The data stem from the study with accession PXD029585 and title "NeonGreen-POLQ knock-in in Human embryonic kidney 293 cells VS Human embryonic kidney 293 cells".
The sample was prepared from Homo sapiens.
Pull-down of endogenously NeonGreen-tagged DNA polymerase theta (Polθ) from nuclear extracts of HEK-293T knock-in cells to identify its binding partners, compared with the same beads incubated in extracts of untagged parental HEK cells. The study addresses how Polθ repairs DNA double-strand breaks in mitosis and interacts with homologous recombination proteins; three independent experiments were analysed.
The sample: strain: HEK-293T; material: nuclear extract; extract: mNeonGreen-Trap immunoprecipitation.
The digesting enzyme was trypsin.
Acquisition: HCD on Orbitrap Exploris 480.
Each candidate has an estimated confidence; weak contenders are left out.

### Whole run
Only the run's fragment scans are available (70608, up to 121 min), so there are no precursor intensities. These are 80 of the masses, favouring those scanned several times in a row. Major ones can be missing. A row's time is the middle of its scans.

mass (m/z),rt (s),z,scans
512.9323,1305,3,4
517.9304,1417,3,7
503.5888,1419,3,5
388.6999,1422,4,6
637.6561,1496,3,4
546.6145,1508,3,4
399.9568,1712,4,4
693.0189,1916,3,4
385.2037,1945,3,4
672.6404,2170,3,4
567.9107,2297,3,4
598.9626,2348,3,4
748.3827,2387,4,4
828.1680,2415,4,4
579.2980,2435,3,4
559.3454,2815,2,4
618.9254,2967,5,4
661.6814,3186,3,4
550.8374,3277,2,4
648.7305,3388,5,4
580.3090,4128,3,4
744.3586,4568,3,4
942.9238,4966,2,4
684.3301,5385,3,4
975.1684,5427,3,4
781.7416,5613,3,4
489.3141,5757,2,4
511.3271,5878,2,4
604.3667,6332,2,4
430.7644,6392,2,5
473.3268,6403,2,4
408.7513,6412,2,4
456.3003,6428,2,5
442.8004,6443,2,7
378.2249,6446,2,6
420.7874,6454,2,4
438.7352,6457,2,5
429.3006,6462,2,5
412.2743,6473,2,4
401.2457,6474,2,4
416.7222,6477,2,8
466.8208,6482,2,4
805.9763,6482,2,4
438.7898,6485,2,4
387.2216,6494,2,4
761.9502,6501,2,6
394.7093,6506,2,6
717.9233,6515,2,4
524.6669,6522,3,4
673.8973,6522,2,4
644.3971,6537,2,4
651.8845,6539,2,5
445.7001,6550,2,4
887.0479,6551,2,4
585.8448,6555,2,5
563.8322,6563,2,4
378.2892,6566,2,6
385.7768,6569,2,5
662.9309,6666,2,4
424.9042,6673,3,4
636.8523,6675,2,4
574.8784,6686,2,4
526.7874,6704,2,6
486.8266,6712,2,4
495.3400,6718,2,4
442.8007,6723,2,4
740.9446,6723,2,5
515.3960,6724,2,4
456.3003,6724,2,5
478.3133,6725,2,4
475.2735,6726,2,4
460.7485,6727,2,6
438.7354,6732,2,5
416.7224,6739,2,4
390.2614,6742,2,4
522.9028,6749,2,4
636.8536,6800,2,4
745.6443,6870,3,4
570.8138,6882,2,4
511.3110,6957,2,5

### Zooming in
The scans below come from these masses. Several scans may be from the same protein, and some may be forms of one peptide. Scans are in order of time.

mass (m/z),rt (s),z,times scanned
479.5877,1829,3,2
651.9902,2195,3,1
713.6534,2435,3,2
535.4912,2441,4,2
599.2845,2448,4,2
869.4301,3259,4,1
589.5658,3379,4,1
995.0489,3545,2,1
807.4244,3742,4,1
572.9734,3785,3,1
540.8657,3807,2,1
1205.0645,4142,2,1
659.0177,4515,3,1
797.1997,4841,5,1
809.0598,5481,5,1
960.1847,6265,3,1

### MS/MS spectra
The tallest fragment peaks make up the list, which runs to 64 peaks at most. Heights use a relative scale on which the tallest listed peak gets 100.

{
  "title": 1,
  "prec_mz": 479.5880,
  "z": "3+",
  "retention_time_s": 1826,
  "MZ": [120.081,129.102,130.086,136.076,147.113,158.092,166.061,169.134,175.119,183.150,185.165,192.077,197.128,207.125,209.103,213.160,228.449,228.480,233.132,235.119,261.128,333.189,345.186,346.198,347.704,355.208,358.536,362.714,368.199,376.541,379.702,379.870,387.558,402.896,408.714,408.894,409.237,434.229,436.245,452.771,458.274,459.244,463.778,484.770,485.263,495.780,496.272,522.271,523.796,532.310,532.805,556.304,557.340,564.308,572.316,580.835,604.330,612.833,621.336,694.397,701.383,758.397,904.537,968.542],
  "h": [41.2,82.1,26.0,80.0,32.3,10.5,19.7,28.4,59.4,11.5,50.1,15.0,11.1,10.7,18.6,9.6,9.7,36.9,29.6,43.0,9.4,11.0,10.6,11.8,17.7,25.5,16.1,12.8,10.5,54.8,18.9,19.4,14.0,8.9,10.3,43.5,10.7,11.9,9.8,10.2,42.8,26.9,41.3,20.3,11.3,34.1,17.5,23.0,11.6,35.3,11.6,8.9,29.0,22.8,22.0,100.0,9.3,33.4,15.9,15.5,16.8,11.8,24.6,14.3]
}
Best hit: M(ox)LAHPLHVISM(ox)R - 0.99
From: Mitochondrial carrier homolog 1 (MTCH1, Q9NZJ7)
Fragment assignments: [(158.09, "y1-NH3"), (175.12, "y1"), (197.13, "b2-CH4SO"), (233.13, "a2"), (261.13, "b2"), (345.19, "y3-CH4SO"), (347.70, "y6-CH4SO 2+"), (379.70, "y6 2+"), (408.71, "b7 2+"), (436.25, "y7 2+"), (452.77, "y8-CH4SO 2+"), (458.27, "y4-CH4SO"), (484.77, "y8 2+"), (522.27, "y4"), (557.34, "y5-CH4SO"), (621.34, "y5"), (694.40, "y6-CH4SO"), (758.40, "y6"), (904.54, "y8-CH4SO"), (968.54, "y8")]

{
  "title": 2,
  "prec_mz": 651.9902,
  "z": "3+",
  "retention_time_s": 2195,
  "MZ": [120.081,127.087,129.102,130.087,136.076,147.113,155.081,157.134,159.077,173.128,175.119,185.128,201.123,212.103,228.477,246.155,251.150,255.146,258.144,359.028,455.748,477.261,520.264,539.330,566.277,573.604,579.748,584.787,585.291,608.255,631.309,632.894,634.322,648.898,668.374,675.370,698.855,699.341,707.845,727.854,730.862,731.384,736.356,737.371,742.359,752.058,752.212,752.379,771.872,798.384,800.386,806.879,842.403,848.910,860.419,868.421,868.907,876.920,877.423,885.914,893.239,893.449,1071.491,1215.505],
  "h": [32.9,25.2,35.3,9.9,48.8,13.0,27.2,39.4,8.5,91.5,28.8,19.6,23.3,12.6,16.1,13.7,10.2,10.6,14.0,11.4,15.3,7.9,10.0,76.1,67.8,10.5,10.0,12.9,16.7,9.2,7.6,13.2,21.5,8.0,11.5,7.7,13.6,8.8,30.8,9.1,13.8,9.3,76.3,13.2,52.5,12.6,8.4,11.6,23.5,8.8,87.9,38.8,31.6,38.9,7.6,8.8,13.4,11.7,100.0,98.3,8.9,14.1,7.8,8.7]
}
Best hit: SLGPGAGPRGC(triox)REEPGPLR - 0.85; alternatively something unlisted - 0.15
From: Endonuclease III-like protein 1 (NTHL1, P78549)
Fragment assignments: [(127.09, "internal GP-CO"), (155.08, "internal GP"), (173.13, "a2"), (175.12, "y1"), (201.12, "b2"), (212.10, "internal GPG"), (258.14, "b3"), (477.26, "y8 2+"), (539.33, "y5"), (566.28, "y16 3+"), (668.37, "y6"), (707.85, "y12 2+"), (736.36, "y13 2+"), (771.87, "y14 2+"), (800.39, "y15 2+"), (848.91, "y16 2+"), (868.42, "y17-H2O 2+"), (868.91, "y17-NH3 2+"), (877.42, "y17 2+")]

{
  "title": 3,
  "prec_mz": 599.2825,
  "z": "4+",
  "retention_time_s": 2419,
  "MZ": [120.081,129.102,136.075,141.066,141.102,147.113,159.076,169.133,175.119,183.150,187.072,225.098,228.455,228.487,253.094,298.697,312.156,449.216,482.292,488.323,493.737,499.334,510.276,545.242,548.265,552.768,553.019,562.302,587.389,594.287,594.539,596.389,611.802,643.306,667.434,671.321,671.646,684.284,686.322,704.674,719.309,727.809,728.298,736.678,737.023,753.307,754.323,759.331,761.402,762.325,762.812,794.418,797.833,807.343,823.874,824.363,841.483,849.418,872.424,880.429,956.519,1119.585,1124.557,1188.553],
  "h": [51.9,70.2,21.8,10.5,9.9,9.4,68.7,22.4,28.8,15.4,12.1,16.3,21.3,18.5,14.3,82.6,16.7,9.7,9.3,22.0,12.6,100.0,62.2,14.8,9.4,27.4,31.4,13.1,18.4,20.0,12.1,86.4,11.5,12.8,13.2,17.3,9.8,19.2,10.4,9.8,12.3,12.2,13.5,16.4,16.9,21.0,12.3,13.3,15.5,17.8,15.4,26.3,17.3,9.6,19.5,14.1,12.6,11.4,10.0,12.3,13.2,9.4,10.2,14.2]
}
Best hit: DAPVDHLGTEHCYDSSAPPKVR - 0.99
From: Endonuclease III-like protein 1 (NTHL1, P78549)
Fragment assignments: [(136.08, "immonium Y"), (159.08, "a2"), (175.12, "y1"), (187.07, "b2"), (298.70, "y5 2+"), (312.16, "internal PVD"), (449.22, "internal PVDH"), (499.33, "y4"), (552.77, "y20 4+"), (553.02, "y20 4+ isotope"), (562.30, "internal PVDHL"), (596.39, "y5"), (611.80, "y11 2+"), (667.43, "y6"), (671.32, "y18 3+"), (736.68, "y20 3+"), (823.87, "y15 2+"), (841.48, "y8"), (880.43, "y16 2+"), (956.52, "y9"), (1119.59, "y10")]

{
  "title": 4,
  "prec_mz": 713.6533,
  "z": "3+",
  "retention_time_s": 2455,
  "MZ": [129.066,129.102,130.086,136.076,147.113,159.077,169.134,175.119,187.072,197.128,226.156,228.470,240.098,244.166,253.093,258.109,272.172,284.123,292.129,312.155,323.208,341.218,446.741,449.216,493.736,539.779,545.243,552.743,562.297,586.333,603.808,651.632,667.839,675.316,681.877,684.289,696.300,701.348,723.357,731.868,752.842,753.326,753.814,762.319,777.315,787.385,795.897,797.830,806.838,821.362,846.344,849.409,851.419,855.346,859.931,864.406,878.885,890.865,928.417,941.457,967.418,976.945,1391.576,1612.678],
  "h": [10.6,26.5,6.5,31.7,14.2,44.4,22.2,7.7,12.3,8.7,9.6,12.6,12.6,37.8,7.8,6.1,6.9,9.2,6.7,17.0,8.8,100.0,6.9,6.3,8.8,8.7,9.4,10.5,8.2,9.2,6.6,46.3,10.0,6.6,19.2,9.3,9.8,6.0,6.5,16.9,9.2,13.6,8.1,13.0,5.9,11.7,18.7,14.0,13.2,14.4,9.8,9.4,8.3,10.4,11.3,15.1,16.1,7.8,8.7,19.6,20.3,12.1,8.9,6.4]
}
Against scan 3, the neutral mass is about 255.16 Da lighter. Recurring here: scan 3's b2. Shifted by that mass, divided by the ion's charge: scan 3's y4 to 244.17 (y2 here), y5 to 341.22 (y3 here), y9 to 701.35 (y7 here), y10 to 864.41 (y8 here), y15 2+ to 696.30 (y13 2+ here).
Best hit: DAPVDHLGTEHCYDSSAPPK - 0.99
From: Endonuclease III-like protein 1 (NTHL1, P78549)
Fragment assignments: [(129.10, "y1-H2O"), (130.09, "y1-NH3"), (136.08, "immonium Y"), (147.11, "y1"), (159.08, "a2"), (169.13, "internal PV-CO"), (187.07, "b2"), (197.13, "internal PV"), (226.16, "y2-H2O"), (244.17, "y2"), (253.09, "internal DH"), (284.12, "b3"), (312.16, "internal PVD"), (323.21, "y3-H2O"), (341.22, "y3"), (449.22, "internal PVDH"), (552.74, "y10 2+"), (562.30, "internal PVDHL"), (651.63, "y18 3+"), (675.32, "y19 3+"), (696.30, "y13 2+"), (701.35, "y7"), (752.84, "y14 2+"), (777.32, "b14 2+"), (855.35, "b16-H2O 2+"), (864.41, "y8"), (878.89, "y16 2+"), (890.87, "b17-H2O 2+"), (928.42, "y17 2+"), (967.42, "y9"), (976.95, "y18 2+")]

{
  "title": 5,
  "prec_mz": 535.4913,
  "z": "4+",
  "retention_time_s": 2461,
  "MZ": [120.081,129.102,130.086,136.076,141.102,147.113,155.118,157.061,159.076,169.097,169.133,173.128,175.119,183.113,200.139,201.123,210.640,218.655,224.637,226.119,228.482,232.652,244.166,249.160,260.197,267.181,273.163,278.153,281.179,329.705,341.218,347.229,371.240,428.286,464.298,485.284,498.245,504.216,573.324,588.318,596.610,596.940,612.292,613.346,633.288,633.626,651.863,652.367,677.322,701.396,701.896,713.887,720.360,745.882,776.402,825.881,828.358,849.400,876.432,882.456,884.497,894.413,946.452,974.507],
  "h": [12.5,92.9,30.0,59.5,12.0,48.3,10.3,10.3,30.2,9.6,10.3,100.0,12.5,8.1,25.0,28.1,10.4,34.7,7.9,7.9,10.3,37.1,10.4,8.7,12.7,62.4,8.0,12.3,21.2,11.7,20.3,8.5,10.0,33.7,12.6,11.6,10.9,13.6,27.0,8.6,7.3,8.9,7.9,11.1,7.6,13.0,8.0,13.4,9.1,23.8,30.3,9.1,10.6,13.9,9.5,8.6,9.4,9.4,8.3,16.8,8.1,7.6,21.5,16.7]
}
Same neutral mass as scan 4, at another charge and at about the same time. The peaks in common include that scan's y1, y2 and y3.
Best hit: DAPVDHLGTEHCYDSSAPPK - 0.60; alternatively something unlisted - 0.40
From: Endonuclease III-like protein 1 (NTHL1, P78549), if the peptide is right
Fragment assignments: [(129.10, "y1-H2O"), (130.09, "y1-NH3"), (136.08, "immonium Y"), (147.11, "y1"), (159.08, "a2"), (244.17, "y2"), (341.22, "y3")]
Apparently also in the isolation window: LPRPPPPEM(ox)PESLK (3+, m/z 535.29): y2 260.20, y3 347.23, b4 464.30, y5 573.32, y6 720.36, y7 849.40, b8 884.50, y8 946.45

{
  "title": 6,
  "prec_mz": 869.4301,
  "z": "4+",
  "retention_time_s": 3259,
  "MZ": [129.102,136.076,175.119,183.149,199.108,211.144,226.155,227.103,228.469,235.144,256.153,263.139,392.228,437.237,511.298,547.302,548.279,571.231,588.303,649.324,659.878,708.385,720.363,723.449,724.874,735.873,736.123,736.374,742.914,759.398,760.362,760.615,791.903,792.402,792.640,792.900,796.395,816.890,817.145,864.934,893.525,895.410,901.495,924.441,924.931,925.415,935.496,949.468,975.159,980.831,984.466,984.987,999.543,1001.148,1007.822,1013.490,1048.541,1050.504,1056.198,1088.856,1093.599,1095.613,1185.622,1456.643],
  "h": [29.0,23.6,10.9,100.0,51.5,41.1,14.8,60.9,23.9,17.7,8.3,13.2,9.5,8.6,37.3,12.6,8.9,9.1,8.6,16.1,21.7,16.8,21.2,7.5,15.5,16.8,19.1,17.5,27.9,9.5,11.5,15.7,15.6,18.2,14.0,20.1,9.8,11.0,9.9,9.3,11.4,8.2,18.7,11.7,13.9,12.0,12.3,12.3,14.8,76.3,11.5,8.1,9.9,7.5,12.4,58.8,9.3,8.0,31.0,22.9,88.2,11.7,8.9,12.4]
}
Best hit: PLPEPSEQEGESVKAGQEPS(ph)PKPGTDVIPAAPR - 0.85; alternatively something unlisted - 0.15
From: FLYWCH-type zinc finger-containing protein 1 (FLYWCH1, Q4VC44)
Fragment assignments: [(175.12, "y1"), (183.15, "a2"), (211.14, "b2"), (256.15, "y5 2+"), (437.24, "b4"), (511.30, "y5"), (547.30, "y11 2+"), (659.88, "y13 2+"), (723.45, "y7"), (742.91, "y15-H3PO4 2+"), (791.90, "y15 2+"), (792.40, "y15 2+ isotope"), (792.90, "y15 2+ 2nd isotope"), (816.89, "y31 4+"), (817.15, "y31 4+ isotope"), (864.93, "precursor-H2O 4+"), (935.50, "y19-H3PO4 2+"), (999.54, "y20-H3PO4 2+"), (1013.49, "y29 3+"), (1048.54, "y20 2+"), (1088.86, "y31 3+"), (1093.60, "y11"), (1185.62, "y24-H3PO4 2+")]

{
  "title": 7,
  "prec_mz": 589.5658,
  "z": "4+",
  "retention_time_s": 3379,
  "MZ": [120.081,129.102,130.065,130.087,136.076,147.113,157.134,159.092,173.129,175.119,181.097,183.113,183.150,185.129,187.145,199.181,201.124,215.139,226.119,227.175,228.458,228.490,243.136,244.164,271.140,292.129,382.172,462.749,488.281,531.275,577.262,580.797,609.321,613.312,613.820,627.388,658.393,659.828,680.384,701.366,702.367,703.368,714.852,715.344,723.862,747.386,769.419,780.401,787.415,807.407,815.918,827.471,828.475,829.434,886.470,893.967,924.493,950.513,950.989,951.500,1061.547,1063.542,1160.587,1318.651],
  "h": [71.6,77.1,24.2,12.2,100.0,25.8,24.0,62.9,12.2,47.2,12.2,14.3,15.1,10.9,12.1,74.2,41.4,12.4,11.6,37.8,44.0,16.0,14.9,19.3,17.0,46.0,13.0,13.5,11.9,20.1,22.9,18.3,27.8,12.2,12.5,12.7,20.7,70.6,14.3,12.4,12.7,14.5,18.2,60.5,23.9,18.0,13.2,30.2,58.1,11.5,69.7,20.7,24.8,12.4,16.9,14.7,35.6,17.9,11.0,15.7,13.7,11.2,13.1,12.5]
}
Best hit: LLEVNGVALQGAEHHEAVEALR - 0.99
From: Protein scribble homolog (SCRIB, Q14160)
Fragment assignments: [(175.12, "y1"), (199.18, "a2"), (227.18, "b2"), (271.14, "internal VNG"), (462.75, "y8 2+"), (488.28, "y4"), (531.28, "y9 2+"), (609.32, "b6-NH3"), (658.39, "y6"), (659.83, "y12 2+"), (714.85, "y13-H2O 2+"), (715.34, "y13-NH3 2+"), (723.86, "y13 2+"), (769.42, "y7-H2O"), (780.40, "y14 2+"), (807.41, "y15-NH3 2+"), (815.92, "y15 2+"), (893.97, "y17 2+"), (924.49, "y8"), (950.99, "y18 2+"), (1061.55, "y9"), (1318.65, "y12")]

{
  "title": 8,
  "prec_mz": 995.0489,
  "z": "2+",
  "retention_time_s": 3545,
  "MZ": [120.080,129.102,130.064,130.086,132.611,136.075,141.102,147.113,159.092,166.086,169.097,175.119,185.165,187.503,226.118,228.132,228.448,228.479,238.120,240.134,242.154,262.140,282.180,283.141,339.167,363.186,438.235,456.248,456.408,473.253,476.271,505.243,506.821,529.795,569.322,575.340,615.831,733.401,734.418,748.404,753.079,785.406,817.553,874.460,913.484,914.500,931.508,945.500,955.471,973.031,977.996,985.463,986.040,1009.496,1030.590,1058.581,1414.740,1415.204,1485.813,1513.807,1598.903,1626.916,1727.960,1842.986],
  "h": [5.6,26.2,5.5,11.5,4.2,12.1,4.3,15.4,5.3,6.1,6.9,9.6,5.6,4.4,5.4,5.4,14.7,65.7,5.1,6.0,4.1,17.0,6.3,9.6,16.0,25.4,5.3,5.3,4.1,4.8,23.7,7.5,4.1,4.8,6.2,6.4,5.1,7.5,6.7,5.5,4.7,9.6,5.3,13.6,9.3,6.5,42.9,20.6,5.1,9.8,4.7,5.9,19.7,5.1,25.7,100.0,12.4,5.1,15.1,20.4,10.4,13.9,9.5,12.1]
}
Best hit: SRVTTSLEALPTGTVLTDK - 0.99
From: Serine/threonine-protein kinase VRK3 (VRK3, Q8IV63)
Fragment assignments: [(129.10, "y1-H2O"), (130.09, "y1-NH3"), (147.11, "y1"), (262.14, "y2"), (282.18, "internal ALP"), (363.19, "y3"), (456.25, "internal PTGTV"), (473.25, "b9 2+"), (476.27, "y4"), (529.80, "b10 2+"), (569.32, "b11-H2O 2+"), (575.34, "y5"), (733.40, "y7"), (748.40, "b15-H2O 2+"), (874.46, "b8"), (931.51, "y9"), (945.50, "b9"), (986.04, "precursor-H2O 2+"), (1030.59, "a10"), (1058.58, "b10"), (1414.74, "b14"), (1513.81, "b15"), (1598.90, "a16"), (1626.92, "b16"), (1727.96, "b17"), (1842.99, "b18")]

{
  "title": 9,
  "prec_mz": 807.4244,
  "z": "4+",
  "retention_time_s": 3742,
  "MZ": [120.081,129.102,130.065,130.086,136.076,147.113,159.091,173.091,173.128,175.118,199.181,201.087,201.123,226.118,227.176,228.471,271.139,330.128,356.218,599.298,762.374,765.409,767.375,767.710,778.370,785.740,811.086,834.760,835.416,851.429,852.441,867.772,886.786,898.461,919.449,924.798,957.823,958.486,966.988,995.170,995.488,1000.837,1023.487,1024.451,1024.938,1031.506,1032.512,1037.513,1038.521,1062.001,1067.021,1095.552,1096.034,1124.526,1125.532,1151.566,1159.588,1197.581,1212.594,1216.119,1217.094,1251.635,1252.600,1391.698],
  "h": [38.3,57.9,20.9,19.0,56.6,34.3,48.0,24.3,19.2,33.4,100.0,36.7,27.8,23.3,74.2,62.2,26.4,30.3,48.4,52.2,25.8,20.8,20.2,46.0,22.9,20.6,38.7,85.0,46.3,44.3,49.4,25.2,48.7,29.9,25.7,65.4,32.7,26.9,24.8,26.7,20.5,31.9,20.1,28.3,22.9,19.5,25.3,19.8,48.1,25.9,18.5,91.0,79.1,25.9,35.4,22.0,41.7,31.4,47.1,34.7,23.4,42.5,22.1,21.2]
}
Compared with scan 7, the neutral mass is about 871.43 Da heavier. The peaks in common include that scan's b2 and y1. Moved by the same mass, divided by the ion's charge: scan 7's y8 2+ to 898.46 (y17 2+ here), y9 2+ to 966.99 (y18 2+ here), y12 2+ to 1095.55 (y21 2+ here), y13 2+ to 1159.59 (y22 2+ here), y14 2+ to 1216.12 (y23 2+ here).
Best hit: LLEVNGVALQGAEHHEAVEALRGAGTAVQMR - 0.99
From: Protein scribble homolog (SCRIB, Q14160)
Fragment assignments: [(173.09, "internal TA"), (175.12, "y1"), (199.18, "a2"), (201.09, "internal AE"), (227.18, "b2"), (271.14, "internal VNG"), (356.22, "b3"), (765.41, "y15 2+"), (811.09, "y23 3+"), (834.76, "y24 3+"), (867.77, "y25 3+"), (886.79, "y26 3+"), (898.46, "y17 2+"), (924.80, "y27 3+"), (957.82, "y28 3+"), (958.49, "y18-NH3 2+"), (966.99, "y18 2+"), (1000.84, "y29 3+"), (1031.51, "y19 2+"), (1038.52, "y30 3+"), (1067.02, "y20 2+"), (1095.55, "y21 2+"), (1159.59, "y22 2+"), (1216.12, "y23 2+"), (1251.64, "y24 2+")]

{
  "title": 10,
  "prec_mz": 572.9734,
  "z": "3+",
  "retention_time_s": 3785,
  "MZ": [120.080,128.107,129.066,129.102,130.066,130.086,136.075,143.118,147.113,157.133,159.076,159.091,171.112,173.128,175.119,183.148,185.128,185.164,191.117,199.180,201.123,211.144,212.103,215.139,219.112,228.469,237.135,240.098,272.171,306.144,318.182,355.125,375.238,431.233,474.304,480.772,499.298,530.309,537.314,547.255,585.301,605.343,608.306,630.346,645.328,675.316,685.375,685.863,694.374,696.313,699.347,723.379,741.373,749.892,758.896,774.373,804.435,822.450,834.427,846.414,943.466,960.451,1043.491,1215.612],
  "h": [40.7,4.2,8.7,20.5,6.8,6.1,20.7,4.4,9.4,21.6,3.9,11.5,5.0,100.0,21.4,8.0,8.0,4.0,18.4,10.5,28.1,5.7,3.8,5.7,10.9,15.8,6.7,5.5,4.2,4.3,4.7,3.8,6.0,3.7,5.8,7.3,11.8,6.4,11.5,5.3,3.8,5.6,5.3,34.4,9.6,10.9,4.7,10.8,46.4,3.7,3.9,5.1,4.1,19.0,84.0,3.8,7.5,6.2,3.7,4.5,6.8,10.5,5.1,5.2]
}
Best hit: SLEQDALRAQMVLSR - 0.99
From: Protein scribble homolog (SCRIB, Q14160)
Fragment assignments: [(157.13, "internal AL-CO"), (173.13, "a2"), (175.12, "y1"), (185.13, "internal AL"), (201.12, "b2"), (375.24, "y3"), (431.23, "internal MVLS"), (474.30, "y4"), (480.77, "y8 2+"), (537.31, "y9 2+"), (605.34, "y5"), (630.35, "y11 2+"), (685.38, "y12-H2O 2+"), (685.86, "y12-NH3 2+"), (694.37, "y12 2+"), (749.89, "y13-H2O 2+"), (758.90, "y13 2+"), (804.44, "y7")]

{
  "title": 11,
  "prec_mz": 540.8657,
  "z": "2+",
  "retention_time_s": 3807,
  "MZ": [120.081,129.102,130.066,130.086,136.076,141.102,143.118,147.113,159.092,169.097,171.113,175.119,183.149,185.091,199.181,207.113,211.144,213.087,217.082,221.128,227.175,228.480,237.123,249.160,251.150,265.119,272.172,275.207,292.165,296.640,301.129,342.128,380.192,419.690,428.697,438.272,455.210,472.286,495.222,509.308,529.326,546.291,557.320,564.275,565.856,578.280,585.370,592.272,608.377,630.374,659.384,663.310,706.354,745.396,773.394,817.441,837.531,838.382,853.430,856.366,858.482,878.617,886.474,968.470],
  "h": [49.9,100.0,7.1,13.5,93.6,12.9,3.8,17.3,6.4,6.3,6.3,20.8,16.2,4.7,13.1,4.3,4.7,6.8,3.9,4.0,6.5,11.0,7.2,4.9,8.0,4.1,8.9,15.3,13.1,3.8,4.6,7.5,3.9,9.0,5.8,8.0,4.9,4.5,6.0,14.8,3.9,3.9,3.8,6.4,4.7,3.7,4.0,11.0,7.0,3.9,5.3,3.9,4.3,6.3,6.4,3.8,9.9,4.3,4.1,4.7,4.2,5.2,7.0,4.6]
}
Best hit: LLLRLPSLR - 0.90
From: COUP transcription factor 2 (NR2F2, P24468) (or a close relative)
Fragment assignments: [(175.12, "y1"), (199.18, "a2"), (227.18, "b2"), (472.29, "y4"), (585.37, "y5"), (837.53, "y7-NH3")]
Apparently also in the isolation window: APDELHYTYLDTFGRPVIVAYKK (5+, m/z 540.09): y1 147.11, b2 169.10, y2 275.21, y3 438.27, y4 509.31, y5 608.38, b6 663.31

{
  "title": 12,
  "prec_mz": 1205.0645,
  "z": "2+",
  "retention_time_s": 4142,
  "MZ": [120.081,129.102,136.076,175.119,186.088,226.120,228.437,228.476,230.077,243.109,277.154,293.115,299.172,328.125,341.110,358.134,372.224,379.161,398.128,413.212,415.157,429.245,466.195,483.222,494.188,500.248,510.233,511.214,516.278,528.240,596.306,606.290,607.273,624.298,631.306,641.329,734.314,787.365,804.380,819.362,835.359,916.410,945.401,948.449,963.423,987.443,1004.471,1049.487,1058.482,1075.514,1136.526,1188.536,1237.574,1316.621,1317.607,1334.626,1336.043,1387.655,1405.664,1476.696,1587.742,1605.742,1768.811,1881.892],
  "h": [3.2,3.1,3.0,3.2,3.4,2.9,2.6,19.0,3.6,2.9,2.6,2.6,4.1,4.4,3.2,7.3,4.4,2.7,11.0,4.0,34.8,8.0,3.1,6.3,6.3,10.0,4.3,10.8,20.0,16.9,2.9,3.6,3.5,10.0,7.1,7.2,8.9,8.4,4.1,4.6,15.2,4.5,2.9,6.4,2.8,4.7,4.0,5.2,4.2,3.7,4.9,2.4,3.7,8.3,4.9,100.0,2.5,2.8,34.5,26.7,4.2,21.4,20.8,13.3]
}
Best hit: DNQGILYEAAPTSTLTCDSGPQK - 0.95
From: Serine/threonine-protein kinase VRK3 (VRK3, Q8IV63)
Fragment assignments: [(129.10, "y1-H2O"), (136.08, "immonium Y"), (186.09, "internal QG"), (226.12, "internal PQ"), (230.08, "b2"), (243.11, "internal NQ"), (277.15, "internal LY"), (293.12, "internal YE"), (299.17, "internal QGI"), (341.11, "b3-NH3"), (358.13, "b3"), (372.22, "y3"), (398.13, "b4-NH3"), (413.21, "internal NQGI"), (415.16, "b4"), (429.25, "y4"), (500.25, "a5"), (510.23, "b5-H2O"), (511.21, "b5-NH3"), (516.28, "y5"), (528.24, "b5"), (624.30, "b6-NH3"), (631.31, "y6"), (641.33, "b6"), (734.31, "y7"), (787.37, "b7-NH3"), (835.36, "y8"), (916.41, "b8-NH3"), (948.45, "y9"), (987.44, "b9-NH3"), (1004.47, "b9"), (1049.49, "y10"), (1058.48, "b10-NH3"), (1075.51, "b10"), (1136.53, "y11"), (1237.57, "y12"), (1316.62, "y13-H2O"), (1317.61, "y13-NH3"), (1334.63, "y13"), (1387.66, "y14-H2O"), (1405.66, "y14"), (1476.70, "y15"), (1587.74, "y16-H2O"), (1605.74, "y16"), (1768.81, "y17"), (1881.89, "y18")]

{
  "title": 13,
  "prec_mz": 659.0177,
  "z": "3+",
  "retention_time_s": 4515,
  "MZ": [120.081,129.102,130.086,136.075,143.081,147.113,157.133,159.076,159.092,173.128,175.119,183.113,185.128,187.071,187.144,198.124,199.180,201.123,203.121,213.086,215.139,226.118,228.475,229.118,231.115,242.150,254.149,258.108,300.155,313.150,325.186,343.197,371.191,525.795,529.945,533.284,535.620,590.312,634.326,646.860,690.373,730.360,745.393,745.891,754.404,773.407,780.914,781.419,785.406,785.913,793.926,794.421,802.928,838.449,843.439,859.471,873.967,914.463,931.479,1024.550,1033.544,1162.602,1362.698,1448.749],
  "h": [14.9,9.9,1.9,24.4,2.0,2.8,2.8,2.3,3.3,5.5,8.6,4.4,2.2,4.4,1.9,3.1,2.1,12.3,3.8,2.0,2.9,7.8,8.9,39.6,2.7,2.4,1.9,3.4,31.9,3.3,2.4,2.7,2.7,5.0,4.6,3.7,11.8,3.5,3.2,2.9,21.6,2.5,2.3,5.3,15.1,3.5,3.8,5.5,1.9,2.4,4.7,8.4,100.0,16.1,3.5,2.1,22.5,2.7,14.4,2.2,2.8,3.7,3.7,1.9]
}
Best hit: LDAAPQSLEFLRTPFGGR - 0.99
From: a variant or close relative of FLYWCH-type zinc finger-containing protein 1 (FLYWCH1, Q4VC44)
Fragment assignments: [(120.08, "immonium F"), (143.08, "internal AA"), (159.08, "internal DA-CO"), (175.12, "y1"), (187.07, "internal DA"), (198.12, "internal PQ-CO"), (201.12, "a2"), (226.12, "internal PQ"), (229.12, "b2"), (258.11, "internal DAA"), (300.16, "b3"), (313.15, "internal PQS"), (343.20, "a4"), (371.19, "b4"), (525.80, "y9 2+"), (533.28, "y5"), (590.31, "y10 2+"), (634.33, "y6"), (646.86, "y11 2+"), (690.37, "y12 2+"), (745.39, "y13-H2O 2+"), (745.89, "y13-NH3 2+"), (754.40, "y13 2+"), (773.41, "y7-NH3"), (793.93, "y14-H2O 2+"), (794.42, "y14-NH3 2+"), (802.93, "y14 2+"), (838.45, "y15 2+"), (873.97, "y16 2+"), (931.48, "y17 2+"), (1162.60, "y10-NH3")]

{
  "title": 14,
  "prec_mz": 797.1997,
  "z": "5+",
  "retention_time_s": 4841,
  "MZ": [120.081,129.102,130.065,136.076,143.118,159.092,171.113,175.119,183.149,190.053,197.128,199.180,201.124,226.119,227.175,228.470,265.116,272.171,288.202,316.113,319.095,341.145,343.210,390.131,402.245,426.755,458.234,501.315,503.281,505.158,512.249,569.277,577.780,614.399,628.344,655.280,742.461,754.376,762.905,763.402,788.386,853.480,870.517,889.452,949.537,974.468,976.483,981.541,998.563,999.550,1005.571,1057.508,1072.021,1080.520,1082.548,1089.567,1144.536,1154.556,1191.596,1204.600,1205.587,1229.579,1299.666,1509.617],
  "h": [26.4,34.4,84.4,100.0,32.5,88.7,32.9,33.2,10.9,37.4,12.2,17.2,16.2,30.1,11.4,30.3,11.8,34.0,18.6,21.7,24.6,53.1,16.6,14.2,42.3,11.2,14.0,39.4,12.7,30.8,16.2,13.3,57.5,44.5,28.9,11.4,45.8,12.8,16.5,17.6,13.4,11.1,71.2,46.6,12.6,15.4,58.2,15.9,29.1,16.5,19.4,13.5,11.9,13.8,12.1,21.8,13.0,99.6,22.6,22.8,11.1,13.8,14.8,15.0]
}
Best hit: VAYEGSDSEKGEGAEPLKVPVWEPQDWQQQLVNIR - 0.90
From: Endonuclease III-like protein 1 (NTHL1, P78549)
Fragment assignments: [(136.08, "immonium Y"), (143.12, "a2"), (159.09, "immonium W"), (171.11, "b2"), (175.12, "y1"), (288.20, "y2"), (341.15, "internal PQD"), (402.25, "y3"), (501.32, "y4"), (512.25, "internal PVWE"), (614.40, "y5"), (655.28, "b13 2+"), (742.46, "y6"), (754.38, "y12-NH3 2+"), (762.91, "y12 2+"), (763.40, "y12 2+ isotope"), (853.48, "y7-NH3"), (870.52, "y7"), (981.54, "y8-NH3"), (998.56, "y8"), (1072.02, "b21 2+"), (1229.58, "b23 2+"), (1299.67, "y10"), (1509.62, "b15")]

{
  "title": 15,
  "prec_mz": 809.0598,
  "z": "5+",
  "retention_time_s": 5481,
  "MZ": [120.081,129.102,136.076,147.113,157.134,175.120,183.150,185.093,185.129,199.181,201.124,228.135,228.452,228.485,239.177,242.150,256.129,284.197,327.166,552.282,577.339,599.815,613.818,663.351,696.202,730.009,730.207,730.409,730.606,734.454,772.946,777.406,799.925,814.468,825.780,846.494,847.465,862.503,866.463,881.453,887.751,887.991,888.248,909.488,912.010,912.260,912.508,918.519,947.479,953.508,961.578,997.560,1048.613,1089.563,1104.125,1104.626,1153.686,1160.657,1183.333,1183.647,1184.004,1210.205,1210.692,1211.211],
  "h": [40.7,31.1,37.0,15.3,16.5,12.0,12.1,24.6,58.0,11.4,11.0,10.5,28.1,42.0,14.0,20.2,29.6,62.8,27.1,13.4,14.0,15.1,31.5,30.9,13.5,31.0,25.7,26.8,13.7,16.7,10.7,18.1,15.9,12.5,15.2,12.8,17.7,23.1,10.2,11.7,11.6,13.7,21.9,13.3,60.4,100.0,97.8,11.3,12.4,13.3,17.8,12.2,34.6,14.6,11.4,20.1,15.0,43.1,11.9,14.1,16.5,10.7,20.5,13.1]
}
Best hit: LAVLPPELAHTTELHVLDVAGNRLQSLPFALTHLNLK - 0.60; alternatively something unlisted - 0.40
From: Protein scribble homolog (SCRIB, Q14160), if the peptide is right
Fragment assignments: [(120.08, "immonium F"), (129.10, "y1-H2O"), (147.11, "y1"), (157.13, "a2"), (185.13, "b2"), (228.14, "internal VAG"), (284.20, "b3"), (577.34, "y10 2+"), (1104.13, "y20 2+"), (1104.63, "y20 2+ isotope"), (1153.69, "y10"), (1160.66, "y21 2+"), (1183.33, "y32 3+"), (1210.21, "y22 2+")]

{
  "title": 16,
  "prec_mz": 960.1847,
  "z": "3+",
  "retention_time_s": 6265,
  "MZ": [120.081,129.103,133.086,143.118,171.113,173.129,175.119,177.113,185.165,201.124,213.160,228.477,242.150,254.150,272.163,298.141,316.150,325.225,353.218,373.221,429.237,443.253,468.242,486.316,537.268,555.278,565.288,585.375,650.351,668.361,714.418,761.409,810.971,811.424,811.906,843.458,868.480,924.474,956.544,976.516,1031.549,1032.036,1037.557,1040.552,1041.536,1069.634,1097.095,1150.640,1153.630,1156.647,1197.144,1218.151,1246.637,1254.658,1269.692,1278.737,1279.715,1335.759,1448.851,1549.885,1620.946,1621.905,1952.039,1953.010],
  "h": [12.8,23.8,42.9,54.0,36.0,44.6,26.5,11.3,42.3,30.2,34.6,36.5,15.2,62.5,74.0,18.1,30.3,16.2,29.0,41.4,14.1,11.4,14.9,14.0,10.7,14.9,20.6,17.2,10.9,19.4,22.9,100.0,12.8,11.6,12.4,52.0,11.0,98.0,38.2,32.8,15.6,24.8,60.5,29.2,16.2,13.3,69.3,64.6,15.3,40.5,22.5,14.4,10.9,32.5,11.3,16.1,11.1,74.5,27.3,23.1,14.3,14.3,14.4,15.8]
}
Best hit: GLTVDSILQTDDATLGKLIYPVGFWR - 0.99
From: Endonuclease III-like protein 1 (NTHL1, P78549)
Fragment assignments: [(120.08, "immonium F"), (143.12, "a2"), (171.11, "b2"), (173.13, "internal TV-CO"), (175.12, "y1"), (201.12, "internal TV"), (242.15, "internal LQ"), (254.15, "b3-H2O"), (272.16, "b3"), (298.14, "internal TVD-H2O"), (316.15, "internal TVD"), (353.22, "b4-H2O"), (429.24, "internal LTVD"), (468.24, "b5-H2O"), (555.28, "b6-H2O"), (565.29, "y4"), (668.36, "b7-H2O"), (761.41, "y6"), (810.97, "y14 2+"), (868.48, "y15 2+"), (924.47, "y7"), (976.52, "y17 2+"), (1031.55, "y18-H2O 2+"), (1032.04, "y18-NH3 2+"), (1037.56, "y8"), (1040.55, "y18 2+"), (1097.10, "y19 2+"), (1150.64, "y9"), (1153.63, "y20 2+"), (1197.14, "y21 2+"), (1254.66, "y22 2+"), (1278.74, "y10"), (1335.76, "y11"), (1448.85, "y12"), (1549.89, "y13"), (1952.04, "y17")]
Apparently also in the isolation window: VLETPQEIHTVSSEAVSLLEEVITPR (3+, m/z 959.52): b2 213.16, y3 373.22, b4 443.25, y5 585.38, y6 714.42, y7 843.46, y8 956.54

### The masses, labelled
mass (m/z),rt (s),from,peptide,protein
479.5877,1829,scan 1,M(ox)LAHPLHVISM(ox)R,MTCH1
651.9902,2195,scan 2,SLGPGAGPRGC(triox)REEPGPLR,NTHL1
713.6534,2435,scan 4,DAPVDHLGTEHCYDSSAPPK,NTHL1
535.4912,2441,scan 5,DAPVDHLGTEHCYDSSAPPK (uncertain),"NTHL1, if the peptide is right"
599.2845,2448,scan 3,DAPVDHLGTEHCYDSSAPPKVR,NTHL1
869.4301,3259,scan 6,PLPEPSEQEGESVKAGQEPS(ph)PKPGTDVIPAAPR,FLYWCH1
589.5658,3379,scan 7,LLEVNGVALQGAEHHEAVEALR,SCRIB
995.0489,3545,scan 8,SRVTTSLEALPTGTVLTDK,VRK3
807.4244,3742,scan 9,LLEVNGVALQGAEHHEAVEALRGAGTAVQMR,SCRIB
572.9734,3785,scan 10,SLEQDALRAQMVLSR,SCRIB
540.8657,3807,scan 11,LLLRLPSLR,NR2F2 (or a close relative)
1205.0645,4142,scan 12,DNQGILYEAAPTSTLTCDSGPQK,VRK3
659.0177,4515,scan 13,LDAAPQSLEFLRTPFGGR,a variant or close relative of FLYWCH1
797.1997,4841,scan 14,VAYEGSDSEKGEGAEPLKVPVWEPQDWQQQLVNIR,NTHL1
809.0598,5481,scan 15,LAVLPPELAHTTELHVLDVAGNRLQSLPFALTHLNLK (uncertain),"SCRIB, if the peptide is right"
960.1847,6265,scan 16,GLTVDSILQTDDATLGKLIYPVGFWR,NTHL1

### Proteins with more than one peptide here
- Scans 2, 3, 4, 14 and 16: 5 peptides of Endonuclease III-like protein 1 (NTHL1, P78549). These scans cover residues 14-32, 58-92, 99-120 and 150-175 of its 304 residues. Scan 5 may belong here too.
- Scans 6 and 13: 2 peptides of FLYWCH-type zinc finger-containing protein 1 (FLYWCH1, Q4VC44) or of its close relatives.
- Scans 7, 9 and 10: 3 peptides of Protein scribble homolog (SCRIB, Q14160). These scans cover residues 780-810 and 1508-1522 of its 1655 residues. Scan 15 may belong here too.
- Scans 8 and 12: 2 peptides of Serine/threonine-protein kinase VRK3 (VRK3, Q8IV63). These scans cover residues 143-161 and 175-197 of its 474 residues.